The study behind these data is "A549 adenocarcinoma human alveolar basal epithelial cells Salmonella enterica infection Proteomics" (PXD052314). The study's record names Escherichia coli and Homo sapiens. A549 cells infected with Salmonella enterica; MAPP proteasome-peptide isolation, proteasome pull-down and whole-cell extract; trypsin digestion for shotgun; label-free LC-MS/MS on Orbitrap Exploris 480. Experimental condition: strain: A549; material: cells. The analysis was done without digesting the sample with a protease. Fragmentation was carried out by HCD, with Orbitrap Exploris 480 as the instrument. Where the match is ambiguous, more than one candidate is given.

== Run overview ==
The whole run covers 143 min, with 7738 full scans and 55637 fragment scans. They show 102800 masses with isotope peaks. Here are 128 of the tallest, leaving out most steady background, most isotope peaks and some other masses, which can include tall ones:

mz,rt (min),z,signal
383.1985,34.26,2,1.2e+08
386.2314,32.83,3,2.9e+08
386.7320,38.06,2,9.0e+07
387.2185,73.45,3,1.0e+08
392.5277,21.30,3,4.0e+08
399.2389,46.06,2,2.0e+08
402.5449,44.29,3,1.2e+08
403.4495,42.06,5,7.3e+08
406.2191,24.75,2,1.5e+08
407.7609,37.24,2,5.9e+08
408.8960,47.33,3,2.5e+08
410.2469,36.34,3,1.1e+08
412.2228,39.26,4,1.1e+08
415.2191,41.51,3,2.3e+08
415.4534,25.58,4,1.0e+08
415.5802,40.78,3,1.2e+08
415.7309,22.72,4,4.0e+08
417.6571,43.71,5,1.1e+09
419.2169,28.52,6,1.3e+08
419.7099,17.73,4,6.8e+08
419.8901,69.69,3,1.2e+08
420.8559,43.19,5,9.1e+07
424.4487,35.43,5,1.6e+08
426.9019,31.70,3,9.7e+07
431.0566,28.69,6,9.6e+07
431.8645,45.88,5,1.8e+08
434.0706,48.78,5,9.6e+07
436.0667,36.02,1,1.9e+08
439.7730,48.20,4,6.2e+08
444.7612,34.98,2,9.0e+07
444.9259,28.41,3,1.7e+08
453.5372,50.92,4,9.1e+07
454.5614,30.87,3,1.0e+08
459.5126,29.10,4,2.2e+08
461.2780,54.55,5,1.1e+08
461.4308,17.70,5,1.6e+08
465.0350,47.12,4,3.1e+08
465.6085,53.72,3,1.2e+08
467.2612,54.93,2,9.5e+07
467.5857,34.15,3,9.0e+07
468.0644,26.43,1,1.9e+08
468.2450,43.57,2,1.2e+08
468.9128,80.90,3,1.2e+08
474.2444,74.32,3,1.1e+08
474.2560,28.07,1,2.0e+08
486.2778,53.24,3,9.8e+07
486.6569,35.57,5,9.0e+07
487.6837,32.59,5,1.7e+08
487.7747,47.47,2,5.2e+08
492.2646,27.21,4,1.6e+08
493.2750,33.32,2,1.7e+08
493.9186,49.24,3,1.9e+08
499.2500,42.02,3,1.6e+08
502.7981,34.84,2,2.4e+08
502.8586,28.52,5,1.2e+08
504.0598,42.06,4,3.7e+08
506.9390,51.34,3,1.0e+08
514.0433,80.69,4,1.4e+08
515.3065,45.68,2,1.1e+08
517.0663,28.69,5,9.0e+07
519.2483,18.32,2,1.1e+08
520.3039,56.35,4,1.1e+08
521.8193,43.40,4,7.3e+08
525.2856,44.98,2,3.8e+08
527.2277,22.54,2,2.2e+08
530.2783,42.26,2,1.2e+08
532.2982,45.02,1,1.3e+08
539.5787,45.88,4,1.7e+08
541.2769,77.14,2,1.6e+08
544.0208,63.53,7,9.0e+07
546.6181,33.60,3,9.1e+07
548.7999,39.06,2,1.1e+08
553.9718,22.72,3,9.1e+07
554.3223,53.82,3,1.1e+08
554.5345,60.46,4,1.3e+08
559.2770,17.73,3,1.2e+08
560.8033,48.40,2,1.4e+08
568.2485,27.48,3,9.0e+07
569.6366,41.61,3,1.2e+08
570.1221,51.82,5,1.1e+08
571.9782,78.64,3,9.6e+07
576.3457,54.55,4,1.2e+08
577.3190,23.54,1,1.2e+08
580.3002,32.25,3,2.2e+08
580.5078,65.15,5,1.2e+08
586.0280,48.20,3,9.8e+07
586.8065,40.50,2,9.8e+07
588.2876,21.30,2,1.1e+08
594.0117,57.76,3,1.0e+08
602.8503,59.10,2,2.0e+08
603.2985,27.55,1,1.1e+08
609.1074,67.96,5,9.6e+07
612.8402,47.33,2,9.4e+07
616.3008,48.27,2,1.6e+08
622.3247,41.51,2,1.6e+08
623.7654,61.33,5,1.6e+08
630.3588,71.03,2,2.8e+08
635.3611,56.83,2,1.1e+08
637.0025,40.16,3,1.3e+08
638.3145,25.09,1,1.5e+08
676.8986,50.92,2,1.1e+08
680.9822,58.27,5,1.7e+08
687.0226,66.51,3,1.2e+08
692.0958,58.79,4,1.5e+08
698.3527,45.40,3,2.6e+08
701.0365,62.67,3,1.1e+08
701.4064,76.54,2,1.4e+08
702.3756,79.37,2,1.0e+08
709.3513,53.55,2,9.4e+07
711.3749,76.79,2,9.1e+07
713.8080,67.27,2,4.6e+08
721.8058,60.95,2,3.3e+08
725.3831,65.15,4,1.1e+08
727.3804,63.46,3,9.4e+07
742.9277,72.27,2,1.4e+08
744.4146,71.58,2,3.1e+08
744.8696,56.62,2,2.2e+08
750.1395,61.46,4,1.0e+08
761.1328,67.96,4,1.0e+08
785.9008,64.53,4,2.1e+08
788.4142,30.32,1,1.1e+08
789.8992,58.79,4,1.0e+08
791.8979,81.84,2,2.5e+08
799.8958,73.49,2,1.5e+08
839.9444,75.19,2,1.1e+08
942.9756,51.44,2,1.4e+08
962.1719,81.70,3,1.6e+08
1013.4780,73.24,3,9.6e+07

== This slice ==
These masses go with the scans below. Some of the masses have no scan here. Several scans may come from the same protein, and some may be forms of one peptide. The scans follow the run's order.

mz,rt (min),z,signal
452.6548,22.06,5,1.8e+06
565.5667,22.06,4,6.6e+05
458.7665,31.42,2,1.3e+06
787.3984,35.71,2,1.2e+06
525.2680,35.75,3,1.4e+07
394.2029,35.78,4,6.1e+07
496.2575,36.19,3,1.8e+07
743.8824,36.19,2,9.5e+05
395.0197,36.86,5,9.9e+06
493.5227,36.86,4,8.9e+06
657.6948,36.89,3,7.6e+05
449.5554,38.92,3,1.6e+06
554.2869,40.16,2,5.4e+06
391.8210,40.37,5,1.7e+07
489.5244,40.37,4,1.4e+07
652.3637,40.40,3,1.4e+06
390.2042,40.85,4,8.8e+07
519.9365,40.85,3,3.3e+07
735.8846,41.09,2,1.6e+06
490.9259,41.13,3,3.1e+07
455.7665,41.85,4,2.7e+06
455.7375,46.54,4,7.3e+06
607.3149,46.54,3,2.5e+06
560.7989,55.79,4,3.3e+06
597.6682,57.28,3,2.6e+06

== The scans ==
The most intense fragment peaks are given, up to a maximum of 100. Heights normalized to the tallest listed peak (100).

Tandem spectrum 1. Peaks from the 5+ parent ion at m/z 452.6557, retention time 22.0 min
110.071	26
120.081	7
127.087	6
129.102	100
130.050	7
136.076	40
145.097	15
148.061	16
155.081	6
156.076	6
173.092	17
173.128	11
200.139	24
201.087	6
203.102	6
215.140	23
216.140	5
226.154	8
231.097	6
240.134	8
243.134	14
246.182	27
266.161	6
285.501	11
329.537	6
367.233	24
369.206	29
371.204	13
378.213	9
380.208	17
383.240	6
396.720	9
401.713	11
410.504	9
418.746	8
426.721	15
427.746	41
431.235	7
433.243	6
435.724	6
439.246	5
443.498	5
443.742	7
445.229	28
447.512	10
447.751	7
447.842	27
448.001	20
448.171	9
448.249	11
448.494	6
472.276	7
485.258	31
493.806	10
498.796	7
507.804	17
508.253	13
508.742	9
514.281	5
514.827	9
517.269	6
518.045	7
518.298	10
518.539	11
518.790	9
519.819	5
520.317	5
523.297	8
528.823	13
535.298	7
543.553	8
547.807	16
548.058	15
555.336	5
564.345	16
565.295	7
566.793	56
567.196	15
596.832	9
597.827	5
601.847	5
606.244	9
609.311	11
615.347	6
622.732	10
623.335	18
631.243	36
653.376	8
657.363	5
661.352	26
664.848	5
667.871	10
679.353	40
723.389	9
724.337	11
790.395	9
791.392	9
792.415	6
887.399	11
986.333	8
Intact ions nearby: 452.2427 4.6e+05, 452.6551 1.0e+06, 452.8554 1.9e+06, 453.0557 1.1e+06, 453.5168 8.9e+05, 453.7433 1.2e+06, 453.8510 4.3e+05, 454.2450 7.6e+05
Shortlist:
1. ATEKKQKSILYDERSVHKV | high, 99%
Peaks accounted for: y(2) (246.18), y(3) (383.24), y(7)++ (427.75), y(7)+++ (285.50), y(8)++ (485.26), y(9)++ (566.79), y(10)++ (623.34), y(12)++ (723.39), y(16)+++ (653.38), b(2) (173.09), b(9)++ (507.80), b(10)++ (564.35), y(7)-H2O++ (418.75), b(2)-H2O (155.08), b(9)-H2O++ (498.80), b(10)-H2O++ (555.34), a(2) (145.10), immonium H (110.07), immonium Y (136.08)

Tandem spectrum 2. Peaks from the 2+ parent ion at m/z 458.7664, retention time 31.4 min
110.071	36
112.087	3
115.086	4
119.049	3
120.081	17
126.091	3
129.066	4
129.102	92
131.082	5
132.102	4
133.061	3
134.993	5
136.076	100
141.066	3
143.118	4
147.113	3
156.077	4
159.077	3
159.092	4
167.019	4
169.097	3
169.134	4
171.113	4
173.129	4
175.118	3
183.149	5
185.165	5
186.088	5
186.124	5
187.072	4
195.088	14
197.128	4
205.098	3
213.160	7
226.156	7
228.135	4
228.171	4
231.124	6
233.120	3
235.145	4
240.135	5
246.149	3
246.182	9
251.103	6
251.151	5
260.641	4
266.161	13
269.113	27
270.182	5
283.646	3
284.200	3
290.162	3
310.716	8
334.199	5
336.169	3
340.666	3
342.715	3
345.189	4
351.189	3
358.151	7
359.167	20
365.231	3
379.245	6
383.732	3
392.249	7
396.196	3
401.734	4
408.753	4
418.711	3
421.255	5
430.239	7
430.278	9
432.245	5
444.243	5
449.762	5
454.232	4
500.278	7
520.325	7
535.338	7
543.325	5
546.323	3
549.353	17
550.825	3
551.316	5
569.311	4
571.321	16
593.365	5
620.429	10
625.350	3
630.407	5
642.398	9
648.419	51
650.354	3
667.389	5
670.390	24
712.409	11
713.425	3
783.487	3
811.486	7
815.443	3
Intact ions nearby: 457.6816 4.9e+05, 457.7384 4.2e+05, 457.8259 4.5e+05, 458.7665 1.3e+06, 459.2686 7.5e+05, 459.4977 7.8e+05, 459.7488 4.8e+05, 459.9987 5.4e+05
Shortlist:
1. KHIGLVYS | high, 98%
Peaks accounted for: y(2) (269.11), b(2) (266.16), b(3) (379.25), b(5) (549.35), b(6) (648.42), b(7) (811.49), y(2)-H2O (251.10), b(6)-H2O (630.41), a(7) (783.49), prec-H2O++ (449.76), int(GLV) (270.18), int(HIGL) (421.26), immonium H (110.07), immonium Y (136.08)

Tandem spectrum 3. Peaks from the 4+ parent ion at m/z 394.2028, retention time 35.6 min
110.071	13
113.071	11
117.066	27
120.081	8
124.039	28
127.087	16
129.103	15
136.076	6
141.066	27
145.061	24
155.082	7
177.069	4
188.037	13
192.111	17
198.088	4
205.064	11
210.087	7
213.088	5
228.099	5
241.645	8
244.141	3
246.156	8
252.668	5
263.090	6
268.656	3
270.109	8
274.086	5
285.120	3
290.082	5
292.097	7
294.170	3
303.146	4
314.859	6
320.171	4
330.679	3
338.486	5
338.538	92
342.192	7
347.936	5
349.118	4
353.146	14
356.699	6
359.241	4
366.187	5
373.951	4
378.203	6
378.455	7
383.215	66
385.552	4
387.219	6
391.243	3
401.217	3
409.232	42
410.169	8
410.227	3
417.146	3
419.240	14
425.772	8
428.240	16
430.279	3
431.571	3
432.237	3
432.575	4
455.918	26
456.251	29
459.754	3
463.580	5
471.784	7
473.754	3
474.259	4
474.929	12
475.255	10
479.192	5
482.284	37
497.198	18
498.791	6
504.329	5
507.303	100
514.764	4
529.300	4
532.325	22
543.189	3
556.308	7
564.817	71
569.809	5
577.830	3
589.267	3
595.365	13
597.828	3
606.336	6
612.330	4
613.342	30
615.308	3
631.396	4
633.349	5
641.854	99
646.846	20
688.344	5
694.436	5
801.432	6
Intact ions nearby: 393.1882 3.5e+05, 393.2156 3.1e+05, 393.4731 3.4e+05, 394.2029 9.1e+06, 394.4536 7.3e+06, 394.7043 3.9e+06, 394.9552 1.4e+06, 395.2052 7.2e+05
Shortlist:
1. SGM(ox)GPDYRVLVHRA | high, 99%
Peaks accounted for: y(2) (246.16), y(3) (383.22), y(3)++ (192.11), y(4) (482.28), y(4)++ (241.65), y(5) (595.37), y(6) (694.44), y(7)++ (425.77), y(8)++ (507.30), y(8)+++ (338.54), y(9)++ (564.82), y(10)++ (613.34), y(10)+++ (409.23), y(11)++ (641.85), y(11)+++ (428.24), b(2) (145.06), b(3) (292.10), b(4) (349.12), y(3)-NH3 (366.19), y(8)-NH3++ (498.79), y(9)-NH3++ (556.31), b(3)-CH4SO (228.10), b(3)-H2O (274.09), b(4)-CH4SO (285.12), b(6)-CH4SO (497.20), b(6)-H2O (543.19), a(2) (117.07), prec-CH4SO++++ (378.20), int(GP-CO) (127.09), int(GP) (155.08), int(GM(ox)-CO) (177.07), int(GM(ox)) (205.06), int(PD) (213.09), int(GPD) (270.11), int(HR) (294.17), int(YR) (320.17), int(M(ox)GPD) (417.15), int(YRV) (419.24), int(YRVL) (532.33), immonium H (110.07), immonium Y (136.08), prec-CH4SO++++ isotope (378.46)

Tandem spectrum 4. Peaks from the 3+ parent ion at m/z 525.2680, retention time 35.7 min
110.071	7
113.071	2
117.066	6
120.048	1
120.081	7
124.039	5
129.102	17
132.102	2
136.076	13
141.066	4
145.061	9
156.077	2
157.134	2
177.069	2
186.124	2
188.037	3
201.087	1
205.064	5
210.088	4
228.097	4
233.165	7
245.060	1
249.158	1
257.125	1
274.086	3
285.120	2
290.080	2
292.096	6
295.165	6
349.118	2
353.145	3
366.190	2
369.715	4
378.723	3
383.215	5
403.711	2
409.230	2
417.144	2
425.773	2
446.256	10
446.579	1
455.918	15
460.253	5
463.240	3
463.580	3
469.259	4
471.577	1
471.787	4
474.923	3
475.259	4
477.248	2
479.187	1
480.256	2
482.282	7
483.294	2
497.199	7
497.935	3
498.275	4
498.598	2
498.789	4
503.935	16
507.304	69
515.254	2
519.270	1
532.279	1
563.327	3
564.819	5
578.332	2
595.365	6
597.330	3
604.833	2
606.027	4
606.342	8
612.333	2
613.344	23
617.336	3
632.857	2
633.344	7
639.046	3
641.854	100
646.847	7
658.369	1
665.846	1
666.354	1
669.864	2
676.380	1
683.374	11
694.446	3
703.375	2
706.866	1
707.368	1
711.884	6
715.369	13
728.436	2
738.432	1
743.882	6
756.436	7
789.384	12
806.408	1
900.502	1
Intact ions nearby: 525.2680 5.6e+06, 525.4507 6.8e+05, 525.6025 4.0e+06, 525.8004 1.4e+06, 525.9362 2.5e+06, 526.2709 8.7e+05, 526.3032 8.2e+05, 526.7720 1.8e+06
The same neutral mass as scan 3, in a different charge state and at about the same time. Shared peaks include scan 3's y(3), y(4), y(5), y(7)++, y(8)++, y(9)++, y(10)++ and y(11)++.
Shortlist:
1. SGM(ox)GPDYRVLVHRA | high, 99%
Peaks accounted for: y(3) (383.22), y(4) (482.28), y(5) (595.37), y(7)++ (425.77), y(8)++ (507.30), y(9)++ (564.82), y(10)++ (613.34), y(11)++ (641.85), y(12)++ (715.37), y(12)+++ (477.25), y(13)++ (743.88), b(2) (145.06), b(3) (292.10), b(4) (349.12), y(3)-NH3 (366.19), y(8)-NH3++ (498.79), y(10)-NH3++ (604.83), y(11)-NH3++ (633.34), y(12)-CH4SO++ (683.37), y(13)-CH4SO++ (711.88), b(3)-CH4SO (228.10), b(3)-H2O (274.09), b(4)-CH4SO (285.12), b(6)-CH4SO (497.20), a(2) (117.07), prec-CH4SO+++ (503.94), prec-H2O+++ (519.27), int(GM(ox)-CO) (177.07), int(GM(ox)) (205.06), int(M(ox)GPD) (417.14), immonium H (110.07), immonium Y (136.08)

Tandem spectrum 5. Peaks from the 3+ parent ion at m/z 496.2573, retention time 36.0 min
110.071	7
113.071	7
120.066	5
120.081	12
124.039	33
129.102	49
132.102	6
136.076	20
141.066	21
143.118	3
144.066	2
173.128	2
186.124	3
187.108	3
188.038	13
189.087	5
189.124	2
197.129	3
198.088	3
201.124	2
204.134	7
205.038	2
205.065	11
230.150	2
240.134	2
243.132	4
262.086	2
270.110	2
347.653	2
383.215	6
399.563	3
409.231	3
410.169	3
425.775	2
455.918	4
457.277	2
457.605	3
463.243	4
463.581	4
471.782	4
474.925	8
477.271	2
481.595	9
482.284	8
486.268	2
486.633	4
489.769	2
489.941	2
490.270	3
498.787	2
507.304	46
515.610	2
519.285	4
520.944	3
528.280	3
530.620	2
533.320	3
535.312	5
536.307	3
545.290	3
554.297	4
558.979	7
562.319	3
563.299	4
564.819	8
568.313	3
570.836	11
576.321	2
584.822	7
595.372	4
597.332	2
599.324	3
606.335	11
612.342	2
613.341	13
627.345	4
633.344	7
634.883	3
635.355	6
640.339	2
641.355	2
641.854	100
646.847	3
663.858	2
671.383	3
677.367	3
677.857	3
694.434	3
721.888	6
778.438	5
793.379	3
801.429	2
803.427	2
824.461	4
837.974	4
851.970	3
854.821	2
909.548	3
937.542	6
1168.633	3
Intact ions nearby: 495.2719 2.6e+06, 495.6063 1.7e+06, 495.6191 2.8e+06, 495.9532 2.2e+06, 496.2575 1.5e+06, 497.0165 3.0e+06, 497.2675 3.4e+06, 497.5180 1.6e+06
Relative to scan 3, the neutral mass is about 87.03 Da lighter. The peaks in common include scan 3's y(5), y(6), y(7)++, y(8)++, y(9)++, y(10)++, y(10)+++ and y(11)++. Shifted by that mass: that scan's b(3) to 205.07 (b(2) here), b(4) to 262.09 (b(3) here).
Shortlist:
1. GM(ox)GPDYRVLVHRA | high, 99%
Peaks accounted for: y(3) (383.22), y(4) (482.28), y(5) (595.37), y(6) (694.43), y(7)++ (425.78), y(8)++ (507.30), y(9)++ (564.82), y(10)++ (613.34), y(10)+++ (409.23), y(11)++ (641.85), b(2) (205.07), b(3) (262.09), y(8)-NH3++ (498.79), y(11)-NH3++ (633.34), b(2)-CH4SO (141.07), b(3)-CH4SO (198.09), b(5)-CH4SO (410.17), prec-CH4SO+++ (474.93), int(GPD) (270.11), immonium H (110.07), immonium Y (136.08)

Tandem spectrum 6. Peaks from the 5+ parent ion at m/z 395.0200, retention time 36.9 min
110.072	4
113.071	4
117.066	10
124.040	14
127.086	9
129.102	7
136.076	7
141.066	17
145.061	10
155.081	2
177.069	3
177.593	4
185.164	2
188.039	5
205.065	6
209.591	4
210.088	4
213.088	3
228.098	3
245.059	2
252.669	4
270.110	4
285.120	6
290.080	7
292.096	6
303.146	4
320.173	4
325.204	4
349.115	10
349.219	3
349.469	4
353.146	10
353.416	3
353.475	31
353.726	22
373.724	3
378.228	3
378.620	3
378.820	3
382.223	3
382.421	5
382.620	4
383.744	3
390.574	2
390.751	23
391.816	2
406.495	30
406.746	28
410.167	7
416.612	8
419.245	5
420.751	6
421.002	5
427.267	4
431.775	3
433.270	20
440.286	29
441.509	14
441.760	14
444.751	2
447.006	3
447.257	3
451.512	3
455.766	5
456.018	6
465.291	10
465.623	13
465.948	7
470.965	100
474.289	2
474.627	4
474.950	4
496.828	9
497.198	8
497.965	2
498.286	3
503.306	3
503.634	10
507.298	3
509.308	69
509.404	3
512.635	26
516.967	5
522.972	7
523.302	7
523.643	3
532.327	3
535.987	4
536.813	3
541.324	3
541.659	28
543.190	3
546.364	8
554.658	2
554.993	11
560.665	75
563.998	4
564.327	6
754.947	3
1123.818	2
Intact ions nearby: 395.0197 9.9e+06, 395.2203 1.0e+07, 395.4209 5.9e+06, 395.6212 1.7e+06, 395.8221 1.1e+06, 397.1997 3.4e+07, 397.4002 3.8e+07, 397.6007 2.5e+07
Relative to scan 4, the neutral mass is about 397.28 Da heavier. Recurring here: that scan's b(2), b(3) and b(4).
Shortlist:
1. SGM(ox)GPDYRVLVHRARKL | high, 99%
Peaks accounted for: y(6)++ (390.75), y(7)++ (440.29), y(8)++ (496.83), y(9)++ (546.36), y(10)+++ (416.61), y(11)+++ (470.97), y(12)+++ (509.31), y(13)+++ (541.66), y(14)+++ (560.67), b(2) (145.06), b(3) (292.10), b(4) (349.12), y(7)-NH3++ (431.78), y(12)-NH3++ (754.95), b(3)-CH4SO (228.10), b(4)-CH4SO (285.12), b(6)-CH4SO (497.20), b(6)-H2O (543.19), a(2) (117.07), prec-CH4SO^5 (382.22), int(GP-CO) (127.09), int(GP) (155.08), int(GM(ox)-CO) (177.07), int(GM(ox)) (205.07), int(PD) (213.09), int(GPD) (270.11), int(YR) (320.17), int(YRVL) (532.33), immonium H (110.07), immonium Y (136.08), prec-CH4SO^5 isotope (382.42), prec-CH4SO^5 2nd isotope (382.62)

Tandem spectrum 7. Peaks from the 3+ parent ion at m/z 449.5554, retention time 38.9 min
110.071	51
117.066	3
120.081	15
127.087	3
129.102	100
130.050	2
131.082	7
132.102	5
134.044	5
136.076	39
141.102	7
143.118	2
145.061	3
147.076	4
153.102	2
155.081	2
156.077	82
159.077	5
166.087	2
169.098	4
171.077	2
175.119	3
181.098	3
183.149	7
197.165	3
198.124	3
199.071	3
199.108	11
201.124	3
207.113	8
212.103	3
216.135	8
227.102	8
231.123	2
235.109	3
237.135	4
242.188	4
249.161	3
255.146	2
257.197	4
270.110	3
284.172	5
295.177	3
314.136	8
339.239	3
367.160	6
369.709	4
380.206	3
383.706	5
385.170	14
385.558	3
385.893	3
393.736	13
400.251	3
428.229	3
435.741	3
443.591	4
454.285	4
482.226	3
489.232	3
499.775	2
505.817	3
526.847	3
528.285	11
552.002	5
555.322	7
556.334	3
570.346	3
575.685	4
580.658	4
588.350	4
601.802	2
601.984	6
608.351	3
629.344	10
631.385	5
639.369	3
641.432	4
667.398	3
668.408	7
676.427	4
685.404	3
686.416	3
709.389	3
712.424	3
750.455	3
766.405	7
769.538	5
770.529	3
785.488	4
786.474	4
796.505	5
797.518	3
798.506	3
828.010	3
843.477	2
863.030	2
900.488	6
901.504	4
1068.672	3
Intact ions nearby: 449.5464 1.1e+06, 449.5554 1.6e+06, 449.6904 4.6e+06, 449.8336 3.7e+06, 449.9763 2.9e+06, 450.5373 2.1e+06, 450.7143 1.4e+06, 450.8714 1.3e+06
Against scan 3, the neutral mass is about 227.14 Da lighter. Shared peaks include scan 3's b(2). Moved by the same mass, divided by the ion's charge: scan 3's y(3) to 156.08 (y(1) here), y(4) to 255.15 (y(2) here), y(8)++ to 393.74 (y(6)++ here), y(10)++ to 499.78 (y(8)++ here), y(11)++ to 528.29 (y(9)++ here).
Shortlist:
1. SGM(ox)GPDYRVLVH | high, 99%
Peaks accounted for: y(1) (156.08), y(2) (255.15), y(6)++ (393.74), y(8)++ (499.78), y(9)++ (528.29), y(10)++ (601.80), b(2) (145.06), y(2)-H2O (237.14), a(2) (117.07), int(GPD) (270.11), immonium H (110.07), immonium Y (136.08)

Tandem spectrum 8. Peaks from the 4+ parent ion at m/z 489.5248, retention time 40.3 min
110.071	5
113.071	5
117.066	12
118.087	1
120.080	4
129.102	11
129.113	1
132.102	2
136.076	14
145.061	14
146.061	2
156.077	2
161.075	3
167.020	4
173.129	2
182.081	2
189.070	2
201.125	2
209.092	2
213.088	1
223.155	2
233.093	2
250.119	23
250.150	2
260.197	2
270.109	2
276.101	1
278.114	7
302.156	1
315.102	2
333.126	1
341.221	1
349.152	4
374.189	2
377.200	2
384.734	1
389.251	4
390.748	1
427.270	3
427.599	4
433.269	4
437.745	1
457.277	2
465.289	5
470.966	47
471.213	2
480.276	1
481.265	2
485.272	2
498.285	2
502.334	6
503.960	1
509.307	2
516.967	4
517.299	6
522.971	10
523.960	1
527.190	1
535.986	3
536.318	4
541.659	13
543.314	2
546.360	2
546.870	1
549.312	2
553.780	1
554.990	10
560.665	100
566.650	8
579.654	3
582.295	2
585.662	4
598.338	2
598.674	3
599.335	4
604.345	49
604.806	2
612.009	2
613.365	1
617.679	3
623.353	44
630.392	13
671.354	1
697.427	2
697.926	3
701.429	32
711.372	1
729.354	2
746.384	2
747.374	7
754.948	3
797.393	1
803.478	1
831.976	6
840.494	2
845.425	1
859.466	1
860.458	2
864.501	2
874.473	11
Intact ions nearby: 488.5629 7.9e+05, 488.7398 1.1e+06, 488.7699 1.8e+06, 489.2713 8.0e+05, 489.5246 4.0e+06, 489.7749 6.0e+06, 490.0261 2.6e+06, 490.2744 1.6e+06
Against scan 6, this peptide measures about 15.99 Da lighter. The peaks in common include scan 6's b(2), y(6)++, y(9)++, y(11)+++, y(12)+++, y(13)+++ and y(14)+++. Shifted by that mass: scan 6's b(3) to 276.10, b(4) to 333.13.
Shortlist:
1. SGMGPDYRVLVHRARKL | high, 99%
Peaks accounted for: y(1) (132.10), y(2) (260.20), y(6)++ (390.75), y(9)++ (546.36), y(11)+++ (470.97), y(12)+++ (509.31), y(13)+++ (541.66), y(14)++ (840.49), y(14)+++ (560.67), y(15)+++ (604.35), y(16)+++ (623.35), b(2) (145.06), b(3) (276.10), b(4) (333.13), y(11)-NH3++ (697.43), y(12)-NH3++ (754.95), y(13)-NH3++ (803.48), y(14)-NH3++ (831.98), b(6)-H2O (527.19), a(2) (117.07), prec-NH3++++ (485.27), int(GM-CO) (161.08), int(GM) (189.07), int(PD) (213.09), int(GPD) (270.11), immonium H (110.07), immonium R (129.11), immonium Y (136.08), y(11)-NH3++ isotope (697.93)

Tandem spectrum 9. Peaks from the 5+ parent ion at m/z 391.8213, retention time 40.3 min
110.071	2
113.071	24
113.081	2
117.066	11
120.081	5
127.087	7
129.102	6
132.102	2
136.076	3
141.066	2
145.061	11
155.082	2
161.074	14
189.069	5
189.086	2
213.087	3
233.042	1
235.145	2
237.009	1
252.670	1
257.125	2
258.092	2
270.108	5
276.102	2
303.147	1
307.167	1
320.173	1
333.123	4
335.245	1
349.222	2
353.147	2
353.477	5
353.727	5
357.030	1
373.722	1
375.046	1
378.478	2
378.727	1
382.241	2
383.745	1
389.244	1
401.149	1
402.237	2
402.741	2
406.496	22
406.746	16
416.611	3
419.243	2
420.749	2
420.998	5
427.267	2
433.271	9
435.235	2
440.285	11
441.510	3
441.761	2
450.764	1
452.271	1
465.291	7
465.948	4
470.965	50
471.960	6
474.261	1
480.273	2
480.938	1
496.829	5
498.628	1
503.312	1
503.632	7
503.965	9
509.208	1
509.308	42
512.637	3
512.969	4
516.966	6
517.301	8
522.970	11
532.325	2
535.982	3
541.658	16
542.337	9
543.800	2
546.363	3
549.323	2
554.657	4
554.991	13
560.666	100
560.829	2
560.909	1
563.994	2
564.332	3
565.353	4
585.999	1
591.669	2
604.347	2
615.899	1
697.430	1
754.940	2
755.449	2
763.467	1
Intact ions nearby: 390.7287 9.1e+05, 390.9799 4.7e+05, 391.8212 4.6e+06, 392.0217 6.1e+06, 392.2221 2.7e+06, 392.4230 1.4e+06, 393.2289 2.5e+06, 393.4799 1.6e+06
Same neutral mass as scan 8, at another charge and at about the same time. Shared peaks include scan 8's b(4), y(1), y(9)++, y(11)+++, y(12)+++, y(13)+++, y(14)+++ and y(15)+++.
Shortlist:
1. SGMGPDYRVLVHRARKL | high, 99%
Peaks accounted for: y(1) (132.10), y(7)++ (440.29), y(8)++ (496.83), y(9)++ (546.36), y(10)+++ (416.61), y(11)+++ (470.97), y(12)+++ (509.31), y(13)+++ (541.66), y(14)+++ (560.67), y(15)+++ (604.35), b(2) (145.06), b(3) (276.10), b(4) (333.12), y(6)-NH3++ (382.24), y(10)-NH3++ (615.90), y(11)-NH3++ (697.43), y(12)-NH3++ (754.94), b(3)-H2O (258.09), a(2) (117.07), int(GP-CO) (127.09), int(GP) (155.08), int(GM-CO) (161.07), int(GM) (189.07), int(PD) (213.09), int(GPD) (270.11), int(YR) (320.17), int(MGPD) (401.15), int(YRV) (419.24), int(YRVL) (532.33), immonium H (110.07), immonium Y (136.08)

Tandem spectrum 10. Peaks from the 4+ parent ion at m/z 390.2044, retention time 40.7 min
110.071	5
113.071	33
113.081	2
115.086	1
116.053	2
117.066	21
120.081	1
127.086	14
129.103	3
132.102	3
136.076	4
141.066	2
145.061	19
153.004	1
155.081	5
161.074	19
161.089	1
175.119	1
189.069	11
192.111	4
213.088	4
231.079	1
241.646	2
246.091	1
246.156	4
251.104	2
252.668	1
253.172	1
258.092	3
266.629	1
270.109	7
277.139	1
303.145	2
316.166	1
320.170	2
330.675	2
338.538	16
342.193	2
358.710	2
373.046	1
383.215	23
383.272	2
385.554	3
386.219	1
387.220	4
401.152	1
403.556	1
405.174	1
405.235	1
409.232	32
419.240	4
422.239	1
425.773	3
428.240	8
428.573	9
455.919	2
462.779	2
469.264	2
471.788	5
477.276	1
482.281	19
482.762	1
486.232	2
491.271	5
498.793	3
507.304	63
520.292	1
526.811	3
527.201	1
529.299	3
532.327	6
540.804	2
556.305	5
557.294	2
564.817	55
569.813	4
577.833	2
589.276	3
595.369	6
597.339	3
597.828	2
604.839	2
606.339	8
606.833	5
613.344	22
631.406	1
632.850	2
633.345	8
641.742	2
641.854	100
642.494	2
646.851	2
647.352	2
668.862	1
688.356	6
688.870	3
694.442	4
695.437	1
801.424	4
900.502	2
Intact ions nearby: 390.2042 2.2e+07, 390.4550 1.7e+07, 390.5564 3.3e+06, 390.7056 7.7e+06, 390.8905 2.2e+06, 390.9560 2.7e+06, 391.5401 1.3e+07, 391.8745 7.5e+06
Relative to scan 3, this peptide measures about 15.99 Da lighter. Recurring here: that scan's y(7)++, y(8)++, y(8)+++, y(9)++, y(10)++, y(10)+++, y(11)++ and y(11)+++.
Shortlist:
1. SGMGPDYRVLVHRA | high, 99%
Peaks accounted for: y(2) (246.16), y(3) (383.22), y(3)++ (192.11), y(4) (482.28), y(4)++ (241.65), y(5) (595.37), y(6) (694.44), y(7)++ (425.77), y(8)++ (507.30), y(8)+++ (338.54), y(9)++ (564.82), y(10)++ (613.34), y(10)+++ (409.23), y(11)++ (641.85), y(11)+++ (428.24), b(2) (145.06), y(8)-NH3++ (498.79), y(9)-NH3++ (556.31), y(11)-H2O++ (632.85), y(11)-NH3++ (633.35), b(3)-H2O (258.09), a(2) (117.07), int(GP-CO) (127.09), int(GP) (155.08), int(GM-CO) (161.07), int(GM) (189.07), int(PD) (213.09), int(GMG) (246.09), int(GPD) (270.11), int(YR) (320.17), int(MGPD) (401.15), int(YRV) (419.24), int(YRVL) (532.33), immonium H (110.07), immonium Y (136.08), y(11)+++ isotope (428.57)

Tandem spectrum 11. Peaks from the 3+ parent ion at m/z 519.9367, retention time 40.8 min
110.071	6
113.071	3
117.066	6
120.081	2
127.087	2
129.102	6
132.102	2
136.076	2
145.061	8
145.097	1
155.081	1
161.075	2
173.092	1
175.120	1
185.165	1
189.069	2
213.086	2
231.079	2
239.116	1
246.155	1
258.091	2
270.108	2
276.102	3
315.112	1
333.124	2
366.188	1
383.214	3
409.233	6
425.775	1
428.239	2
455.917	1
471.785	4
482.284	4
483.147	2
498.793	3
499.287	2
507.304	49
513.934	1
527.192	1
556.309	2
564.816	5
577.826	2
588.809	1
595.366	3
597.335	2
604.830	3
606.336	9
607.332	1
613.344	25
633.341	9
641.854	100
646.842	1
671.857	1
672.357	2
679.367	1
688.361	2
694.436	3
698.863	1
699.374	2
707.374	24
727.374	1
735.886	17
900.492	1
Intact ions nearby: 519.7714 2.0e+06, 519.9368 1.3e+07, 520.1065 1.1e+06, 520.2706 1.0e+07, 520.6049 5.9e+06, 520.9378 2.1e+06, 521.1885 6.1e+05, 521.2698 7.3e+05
Same neutral mass as scan 10, at another charge and at about the same time. The peaks in common include scan 10's y(5), y(6), y(7)++, y(8)++, y(9)++, y(10)++, y(11)++ and y(11)+++.
Shortlist:
1. SGMGPDYRVLVHRA | high, 99%
Peaks accounted for: y(2) (246.16), y(3) (383.21), y(4) (482.28), y(5) (595.37), y(6) (694.44), y(7)++ (425.78), y(8)++ (507.30), y(9)++ (564.82), y(10)++ (613.34), y(11)++ (641.85), y(11)+++ (428.24), y(12)++ (707.37), y(13)++ (735.89), b(2) (145.06), b(3) (276.10), b(4) (333.12), y(3)-NH3 (366.19), y(8)-NH3++ (498.79), y(9)-NH3++ (556.31), y(10)-NH3++ (604.83), y(11)-NH3++ (633.34), y(12)-NH3++ (698.86), y(13)-NH3++ (727.37), b(3)-H2O (258.09), b(4)-H2O (315.11), b(6)-H2O (527.19), a(2) (117.07), prec-H2O+++ (513.93), int(GP-CO) (127.09), int(GP) (155.08), int(GM-CO) (161.08), int(GM) (189.07), int(PD) (213.09), int(GPD) (270.11), immonium H (110.07), immonium Y (136.08)

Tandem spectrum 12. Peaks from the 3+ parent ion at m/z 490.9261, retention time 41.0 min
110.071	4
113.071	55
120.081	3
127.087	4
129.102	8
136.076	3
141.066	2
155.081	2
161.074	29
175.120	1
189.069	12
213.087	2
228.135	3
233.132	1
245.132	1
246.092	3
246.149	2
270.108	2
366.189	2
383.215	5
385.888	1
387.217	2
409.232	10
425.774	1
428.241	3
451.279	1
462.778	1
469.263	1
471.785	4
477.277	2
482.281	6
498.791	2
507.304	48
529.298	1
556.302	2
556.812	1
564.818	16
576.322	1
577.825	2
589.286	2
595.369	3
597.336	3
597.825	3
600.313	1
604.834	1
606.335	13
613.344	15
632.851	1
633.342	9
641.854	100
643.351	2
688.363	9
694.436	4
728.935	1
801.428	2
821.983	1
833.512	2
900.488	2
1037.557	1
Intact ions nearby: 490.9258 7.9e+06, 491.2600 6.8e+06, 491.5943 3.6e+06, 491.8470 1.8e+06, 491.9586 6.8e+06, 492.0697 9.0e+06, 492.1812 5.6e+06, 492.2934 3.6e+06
Against scan 5, the neutral mass is about 15.99 Da lighter. Recurring here: that scan's y(5), y(6), y(7)++, y(8)++, y(9)++, y(10)++, y(10)+++ and y(11)++. Shifted by that mass: that scan's b(2) to 189.07, b(3) to 246.09.
Shortlist:
1. GMGPDYRVLVHRA | high, 99%
Peaks accounted for: y(3) (383.22), y(4) (482.28), y(5) (595.37), y(6) (694.44), y(7)++ (425.77), y(8)++ (507.30), y(9)++ (564.82), y(10)++ (613.34), y(10)+++ (409.23), y(11)++ (641.85), y(11)+++ (428.24), b(2) (189.07), b(3) (246.09), y(3)-NH3 (366.19), y(4)-NH3++ (233.13), y(7)-NH3 (833.51), y(8)-NH3++ (498.79), y(9)-NH3++ (556.30), y(10)-NH3++ (604.83), y(11)-H2O++ (632.85), y(11)-NH3++ (633.34), a(2) (161.07), int(GP-CO) (127.09), int(GP) (155.08), int(PD) (213.09), int(GPD) (270.11), immonium H (110.07), immonium Y (136.08)

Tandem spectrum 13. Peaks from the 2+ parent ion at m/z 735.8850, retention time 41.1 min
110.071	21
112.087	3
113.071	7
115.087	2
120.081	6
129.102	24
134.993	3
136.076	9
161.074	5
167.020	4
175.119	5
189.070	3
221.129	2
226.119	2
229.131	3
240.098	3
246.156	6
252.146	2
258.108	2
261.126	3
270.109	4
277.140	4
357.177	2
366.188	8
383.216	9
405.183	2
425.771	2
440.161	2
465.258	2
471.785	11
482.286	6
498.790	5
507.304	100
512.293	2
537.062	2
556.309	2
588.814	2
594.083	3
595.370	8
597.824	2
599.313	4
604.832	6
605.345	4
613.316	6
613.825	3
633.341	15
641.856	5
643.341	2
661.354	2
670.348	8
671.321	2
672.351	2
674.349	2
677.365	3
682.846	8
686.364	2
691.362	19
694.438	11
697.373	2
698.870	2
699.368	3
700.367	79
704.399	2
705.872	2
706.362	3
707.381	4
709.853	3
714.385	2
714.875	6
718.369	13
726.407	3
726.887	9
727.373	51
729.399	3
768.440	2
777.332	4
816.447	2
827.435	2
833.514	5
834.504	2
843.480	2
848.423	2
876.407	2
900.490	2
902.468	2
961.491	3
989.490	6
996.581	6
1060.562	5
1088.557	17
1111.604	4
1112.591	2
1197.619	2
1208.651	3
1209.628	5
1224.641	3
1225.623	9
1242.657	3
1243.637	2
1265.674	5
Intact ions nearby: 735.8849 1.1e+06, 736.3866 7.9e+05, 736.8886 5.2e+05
The same neutral mass as scan 12, at another charge and at about the same time. The peaks in common include that scan's b(2), y(3), y(4), y(5), y(6), y(7)++, y(8)++ and y(11)++.
Shortlist:
1. GMGPDYRVLVHRA | high, 99%
Peaks accounted for: y(2) (246.16), y(3) (383.22), y(4) (482.29), y(5) (595.37), y(6) (694.44), y(7)++ (425.77), y(8)++ (507.30), y(11)++ (641.86), y(12)++ (707.38), b(2) (189.07), b(7) (777.33), b(8) (876.41), b(9) (989.49), b(10) (1088.56), b(11) (1225.62), b(11)++ (613.32), b(12)++ (691.36), y(2)-NH3 (229.13), y(3)-NH3 (366.19), y(4)-NH3 (465.26), y(7)-NH3 (833.51), y(8)-NH3 (996.58), y(8)-NH3++ (498.79), y(9)-NH3 (1111.60), y(9)-NH3++ (556.31), y(10)-NH3 (1208.65), y(10)-NH3++ (604.83), y(11)-NH3 (1265.67), y(11)-NH3++ (633.34), y(12)-NH3++ (698.87), b(5)-H2O (440.16), b(12)-NH3++ (682.85), a(2) (161.07), a(9) (961.49), a(10) (1060.56), a(11) (1197.62), prec-H2O++ (726.89), prec-NH3++ (727.37), int(GPD) (270.11), immonium H (110.07), immonium R-NH3 (112.09), immonium Y (136.08), y(12)-NH3++ isotope (699.37)

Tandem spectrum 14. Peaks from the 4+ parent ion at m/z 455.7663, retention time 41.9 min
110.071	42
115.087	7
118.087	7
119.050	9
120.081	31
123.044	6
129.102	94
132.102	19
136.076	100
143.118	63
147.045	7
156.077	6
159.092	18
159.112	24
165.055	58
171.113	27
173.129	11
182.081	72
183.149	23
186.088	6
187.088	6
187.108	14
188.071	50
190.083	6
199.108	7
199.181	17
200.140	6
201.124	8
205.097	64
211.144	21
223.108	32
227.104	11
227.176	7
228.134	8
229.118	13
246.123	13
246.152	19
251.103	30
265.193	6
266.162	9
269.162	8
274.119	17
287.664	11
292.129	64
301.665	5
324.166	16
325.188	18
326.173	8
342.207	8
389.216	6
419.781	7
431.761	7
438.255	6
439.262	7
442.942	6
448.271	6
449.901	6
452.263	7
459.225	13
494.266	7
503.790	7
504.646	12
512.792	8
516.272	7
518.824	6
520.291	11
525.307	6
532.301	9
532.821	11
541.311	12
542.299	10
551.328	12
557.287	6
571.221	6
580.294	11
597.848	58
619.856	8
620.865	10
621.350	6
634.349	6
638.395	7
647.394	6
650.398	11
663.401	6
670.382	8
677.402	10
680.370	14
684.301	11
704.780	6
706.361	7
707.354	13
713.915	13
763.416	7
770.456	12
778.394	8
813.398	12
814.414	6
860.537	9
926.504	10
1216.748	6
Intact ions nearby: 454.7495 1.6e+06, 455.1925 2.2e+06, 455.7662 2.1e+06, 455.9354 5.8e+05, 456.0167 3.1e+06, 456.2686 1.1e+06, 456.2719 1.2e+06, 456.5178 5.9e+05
Shortlist:
1. SVHKVEPITKHIGLVY | high, 98%
Peaks accounted for: y(1) (182.08), b(2) (187.11), b(3) (324.17), b(4) (452.26), b(5) (551.33), b(6) (680.37), b(7)++ (389.22), b(13)++ (713.92), b(14)++ (770.46), b(11)-H2O++ (619.86), a(2) (159.11), int(VEP) (326.17), immonium H (110.07), immonium Y (136.08)

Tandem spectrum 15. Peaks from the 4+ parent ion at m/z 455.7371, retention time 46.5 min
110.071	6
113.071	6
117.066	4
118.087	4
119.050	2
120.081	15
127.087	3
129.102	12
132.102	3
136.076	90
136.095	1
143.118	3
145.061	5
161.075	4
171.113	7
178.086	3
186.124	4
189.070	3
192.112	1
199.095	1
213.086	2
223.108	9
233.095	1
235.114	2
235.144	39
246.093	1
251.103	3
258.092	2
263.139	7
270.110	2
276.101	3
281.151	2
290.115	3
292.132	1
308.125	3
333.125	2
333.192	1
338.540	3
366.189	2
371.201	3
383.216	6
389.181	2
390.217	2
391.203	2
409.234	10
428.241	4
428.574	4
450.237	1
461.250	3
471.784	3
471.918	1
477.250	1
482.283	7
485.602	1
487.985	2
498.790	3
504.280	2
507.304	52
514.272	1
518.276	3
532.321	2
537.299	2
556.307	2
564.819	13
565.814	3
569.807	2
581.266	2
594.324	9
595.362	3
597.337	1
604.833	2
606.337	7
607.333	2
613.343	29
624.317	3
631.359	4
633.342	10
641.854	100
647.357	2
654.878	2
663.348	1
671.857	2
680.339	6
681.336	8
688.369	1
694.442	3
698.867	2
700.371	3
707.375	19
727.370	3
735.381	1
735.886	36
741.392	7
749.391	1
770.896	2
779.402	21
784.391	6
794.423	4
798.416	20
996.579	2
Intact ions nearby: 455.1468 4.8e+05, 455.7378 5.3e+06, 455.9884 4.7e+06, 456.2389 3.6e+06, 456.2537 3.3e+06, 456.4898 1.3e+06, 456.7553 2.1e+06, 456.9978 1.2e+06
Compared with scan 10, this peptide measures about 262.13 Da heavier. The peaks in common include scan 10's y(6), y(8)++, y(8)+++, y(9)++, y(10)++, y(10)+++, y(11)++ and y(11)+++.
Shortlist:
1. VYSGMGPDYRVLVHRA | high, 99%
Peaks accounted for: y(3) (383.22), y(3)++ (192.11), y(4) (482.28), y(5) (595.36), y(6) (694.44), y(8)++ (507.30), y(8)+++ (338.54), y(9)++ (564.82), y(10)++ (613.34), y(10)+++ (409.23), y(11)++ (641.85), y(11)+++ (428.24), y(12)++ (707.38), y(12)+++ (471.92), y(13)++ (735.89), y(14)++ (779.40), b(2) (263.14), y(3)-NH3 (366.19), y(8)-NH3 (996.58), y(8)-NH3++ (498.79), y(9)-NH3++ (556.31), y(10)-NH3++ (604.83), y(11)-NH3++ (633.34), y(12)-NH3++ (698.87), y(13)-NH3++ (727.37), y(14)-NH3++ (770.90), b(4)-H2O (389.18), a(2) (235.14), int(SG-CO) (117.07), int(SG) (145.06), int(GM-CO) (161.08), int(GM) (189.07), int(PD) (213.09), int(YS-CO) (223.11), int(YS-H2O) (233.10), int(GMG) (246.09), int(YS) (251.10), int(SGM-H2O) (258.09), int(GPD) (270.11), int(SGM) (276.10), int(YSG-H2O) (290.12), int(YSG) (308.13), int(SGMG) (333.13), int(YRVL) (532.32), immonium H (110.07), immonium Y (136.08), y(11)+++ isotope (428.57)

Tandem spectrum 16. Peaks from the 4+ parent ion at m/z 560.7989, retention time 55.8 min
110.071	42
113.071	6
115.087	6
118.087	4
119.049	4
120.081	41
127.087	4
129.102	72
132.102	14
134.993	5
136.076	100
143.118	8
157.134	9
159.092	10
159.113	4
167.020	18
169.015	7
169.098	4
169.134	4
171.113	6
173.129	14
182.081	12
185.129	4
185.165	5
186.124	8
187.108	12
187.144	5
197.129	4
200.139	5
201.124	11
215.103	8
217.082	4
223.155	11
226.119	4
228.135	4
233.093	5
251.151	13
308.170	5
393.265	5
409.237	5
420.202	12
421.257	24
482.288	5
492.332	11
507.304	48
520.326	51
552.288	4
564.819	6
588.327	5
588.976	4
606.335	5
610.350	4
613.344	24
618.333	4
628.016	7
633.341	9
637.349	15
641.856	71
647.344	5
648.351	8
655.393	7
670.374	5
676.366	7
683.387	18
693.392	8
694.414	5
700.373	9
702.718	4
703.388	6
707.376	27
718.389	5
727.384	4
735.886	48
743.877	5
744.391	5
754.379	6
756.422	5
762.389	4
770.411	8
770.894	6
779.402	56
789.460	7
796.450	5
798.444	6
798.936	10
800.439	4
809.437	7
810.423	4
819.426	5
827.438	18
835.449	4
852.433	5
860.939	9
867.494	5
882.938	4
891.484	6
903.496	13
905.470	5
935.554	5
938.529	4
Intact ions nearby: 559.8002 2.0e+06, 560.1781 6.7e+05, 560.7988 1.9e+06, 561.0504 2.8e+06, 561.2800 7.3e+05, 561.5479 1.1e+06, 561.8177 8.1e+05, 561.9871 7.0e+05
Against scan 15, the neutral mass is about 420.25 Da heavier. The peaks in common include that scan's y(8)++, y(9)++, y(10)++, y(10)+++, y(11)++, y(12)++, y(13)++ and y(14)++. Moved by the same mass: that scan's b(2) to 683.39 (b(6) here).
Shortlist:
1. HIGLVYSGMGPDYRVLVHRA | high, 99%
Peaks accounted for: y(4) (482.29), y(8)++ (507.30), y(9)++ (564.82), y(10)++ (613.34), y(10)+++ (409.24), y(11)++ (641.86), y(12)++ (707.38), y(13)++ (735.89), y(14)++ (779.40), y(15)++ (860.94), b(2) (251.15), b(3) (308.17), b(4) (421.26), b(5) (520.33), b(6) (683.39), b(8) (827.44), y(11)-NH3++ (633.34), y(14)-NH3++ (770.89), b(8)-H2O (809.44), a(2) (223.16), a(5) (492.33), a(6) (655.39), int(IG-CO) (143.12), int(IG) (171.11), immonium H (110.07), immonium Y (136.08)

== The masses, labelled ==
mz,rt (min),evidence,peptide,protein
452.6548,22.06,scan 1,ATEKKQKSILYDERSVHKV,PSMA2
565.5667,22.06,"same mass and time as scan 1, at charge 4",ATEKKQKSILYDERSVHKV,PSMA2
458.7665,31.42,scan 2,KHIGLVYS,PSMA2
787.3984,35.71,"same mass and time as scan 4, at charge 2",SGM(ox)GPDYRVLVHRA,PSMA2
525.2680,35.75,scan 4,SGM(ox)GPDYRVLVHRA,PSMA2
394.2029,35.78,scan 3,SGM(ox)GPDYRVLVHRA,PSMA2
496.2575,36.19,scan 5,GM(ox)GPDYRVLVHRA,PSMA2
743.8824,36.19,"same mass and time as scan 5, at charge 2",GM(ox)GPDYRVLVHRA,PSMA2
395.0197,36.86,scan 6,SGM(ox)GPDYRVLVHRARKL,PSMA2
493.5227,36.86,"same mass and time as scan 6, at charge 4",SGM(ox)GPDYRVLVHRARKL,PSMA2
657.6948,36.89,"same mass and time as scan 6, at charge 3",SGM(ox)GPDYRVLVHRARKL,PSMA2
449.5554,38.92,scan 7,SGM(ox)GPDYRVLVH,PSMA2
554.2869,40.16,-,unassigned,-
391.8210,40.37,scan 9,SGMGPDYRVLVHRARKL,PSMA2
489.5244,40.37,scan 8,SGMGPDYRVLVHRARKL,PSMA2
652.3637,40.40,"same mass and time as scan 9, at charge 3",SGMGPDYRVLVHRARKL,PSMA2
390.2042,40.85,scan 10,SGMGPDYRVLVHRA,PSMA2
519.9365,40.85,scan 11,SGMGPDYRVLVHRA,PSMA2
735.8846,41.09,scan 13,GMGPDYRVLVHRA,PSMA2
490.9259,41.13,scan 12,GMGPDYRVLVHRA,PSMA2
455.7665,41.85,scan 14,SVHKVEPITKHIGLVY,PSMA2
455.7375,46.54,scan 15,VYSGMGPDYRVLVHRA,PSMA2
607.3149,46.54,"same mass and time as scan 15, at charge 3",VYSGMGPDYRVLVHRA,PSMA2
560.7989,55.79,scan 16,HIGLVYSGMGPDYRVLVHRA,PSMA2
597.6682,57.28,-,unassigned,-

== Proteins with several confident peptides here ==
- Scans 1, 2, 3, 4, 5, 6, 7, 8, 9, 10, 11, 12, 13, 14, 15 and 16: 9 peptides of Proteasome subunit alpha type-2 (PSMA2, P25787). These scans cover residues 47-93 of its 234 residues.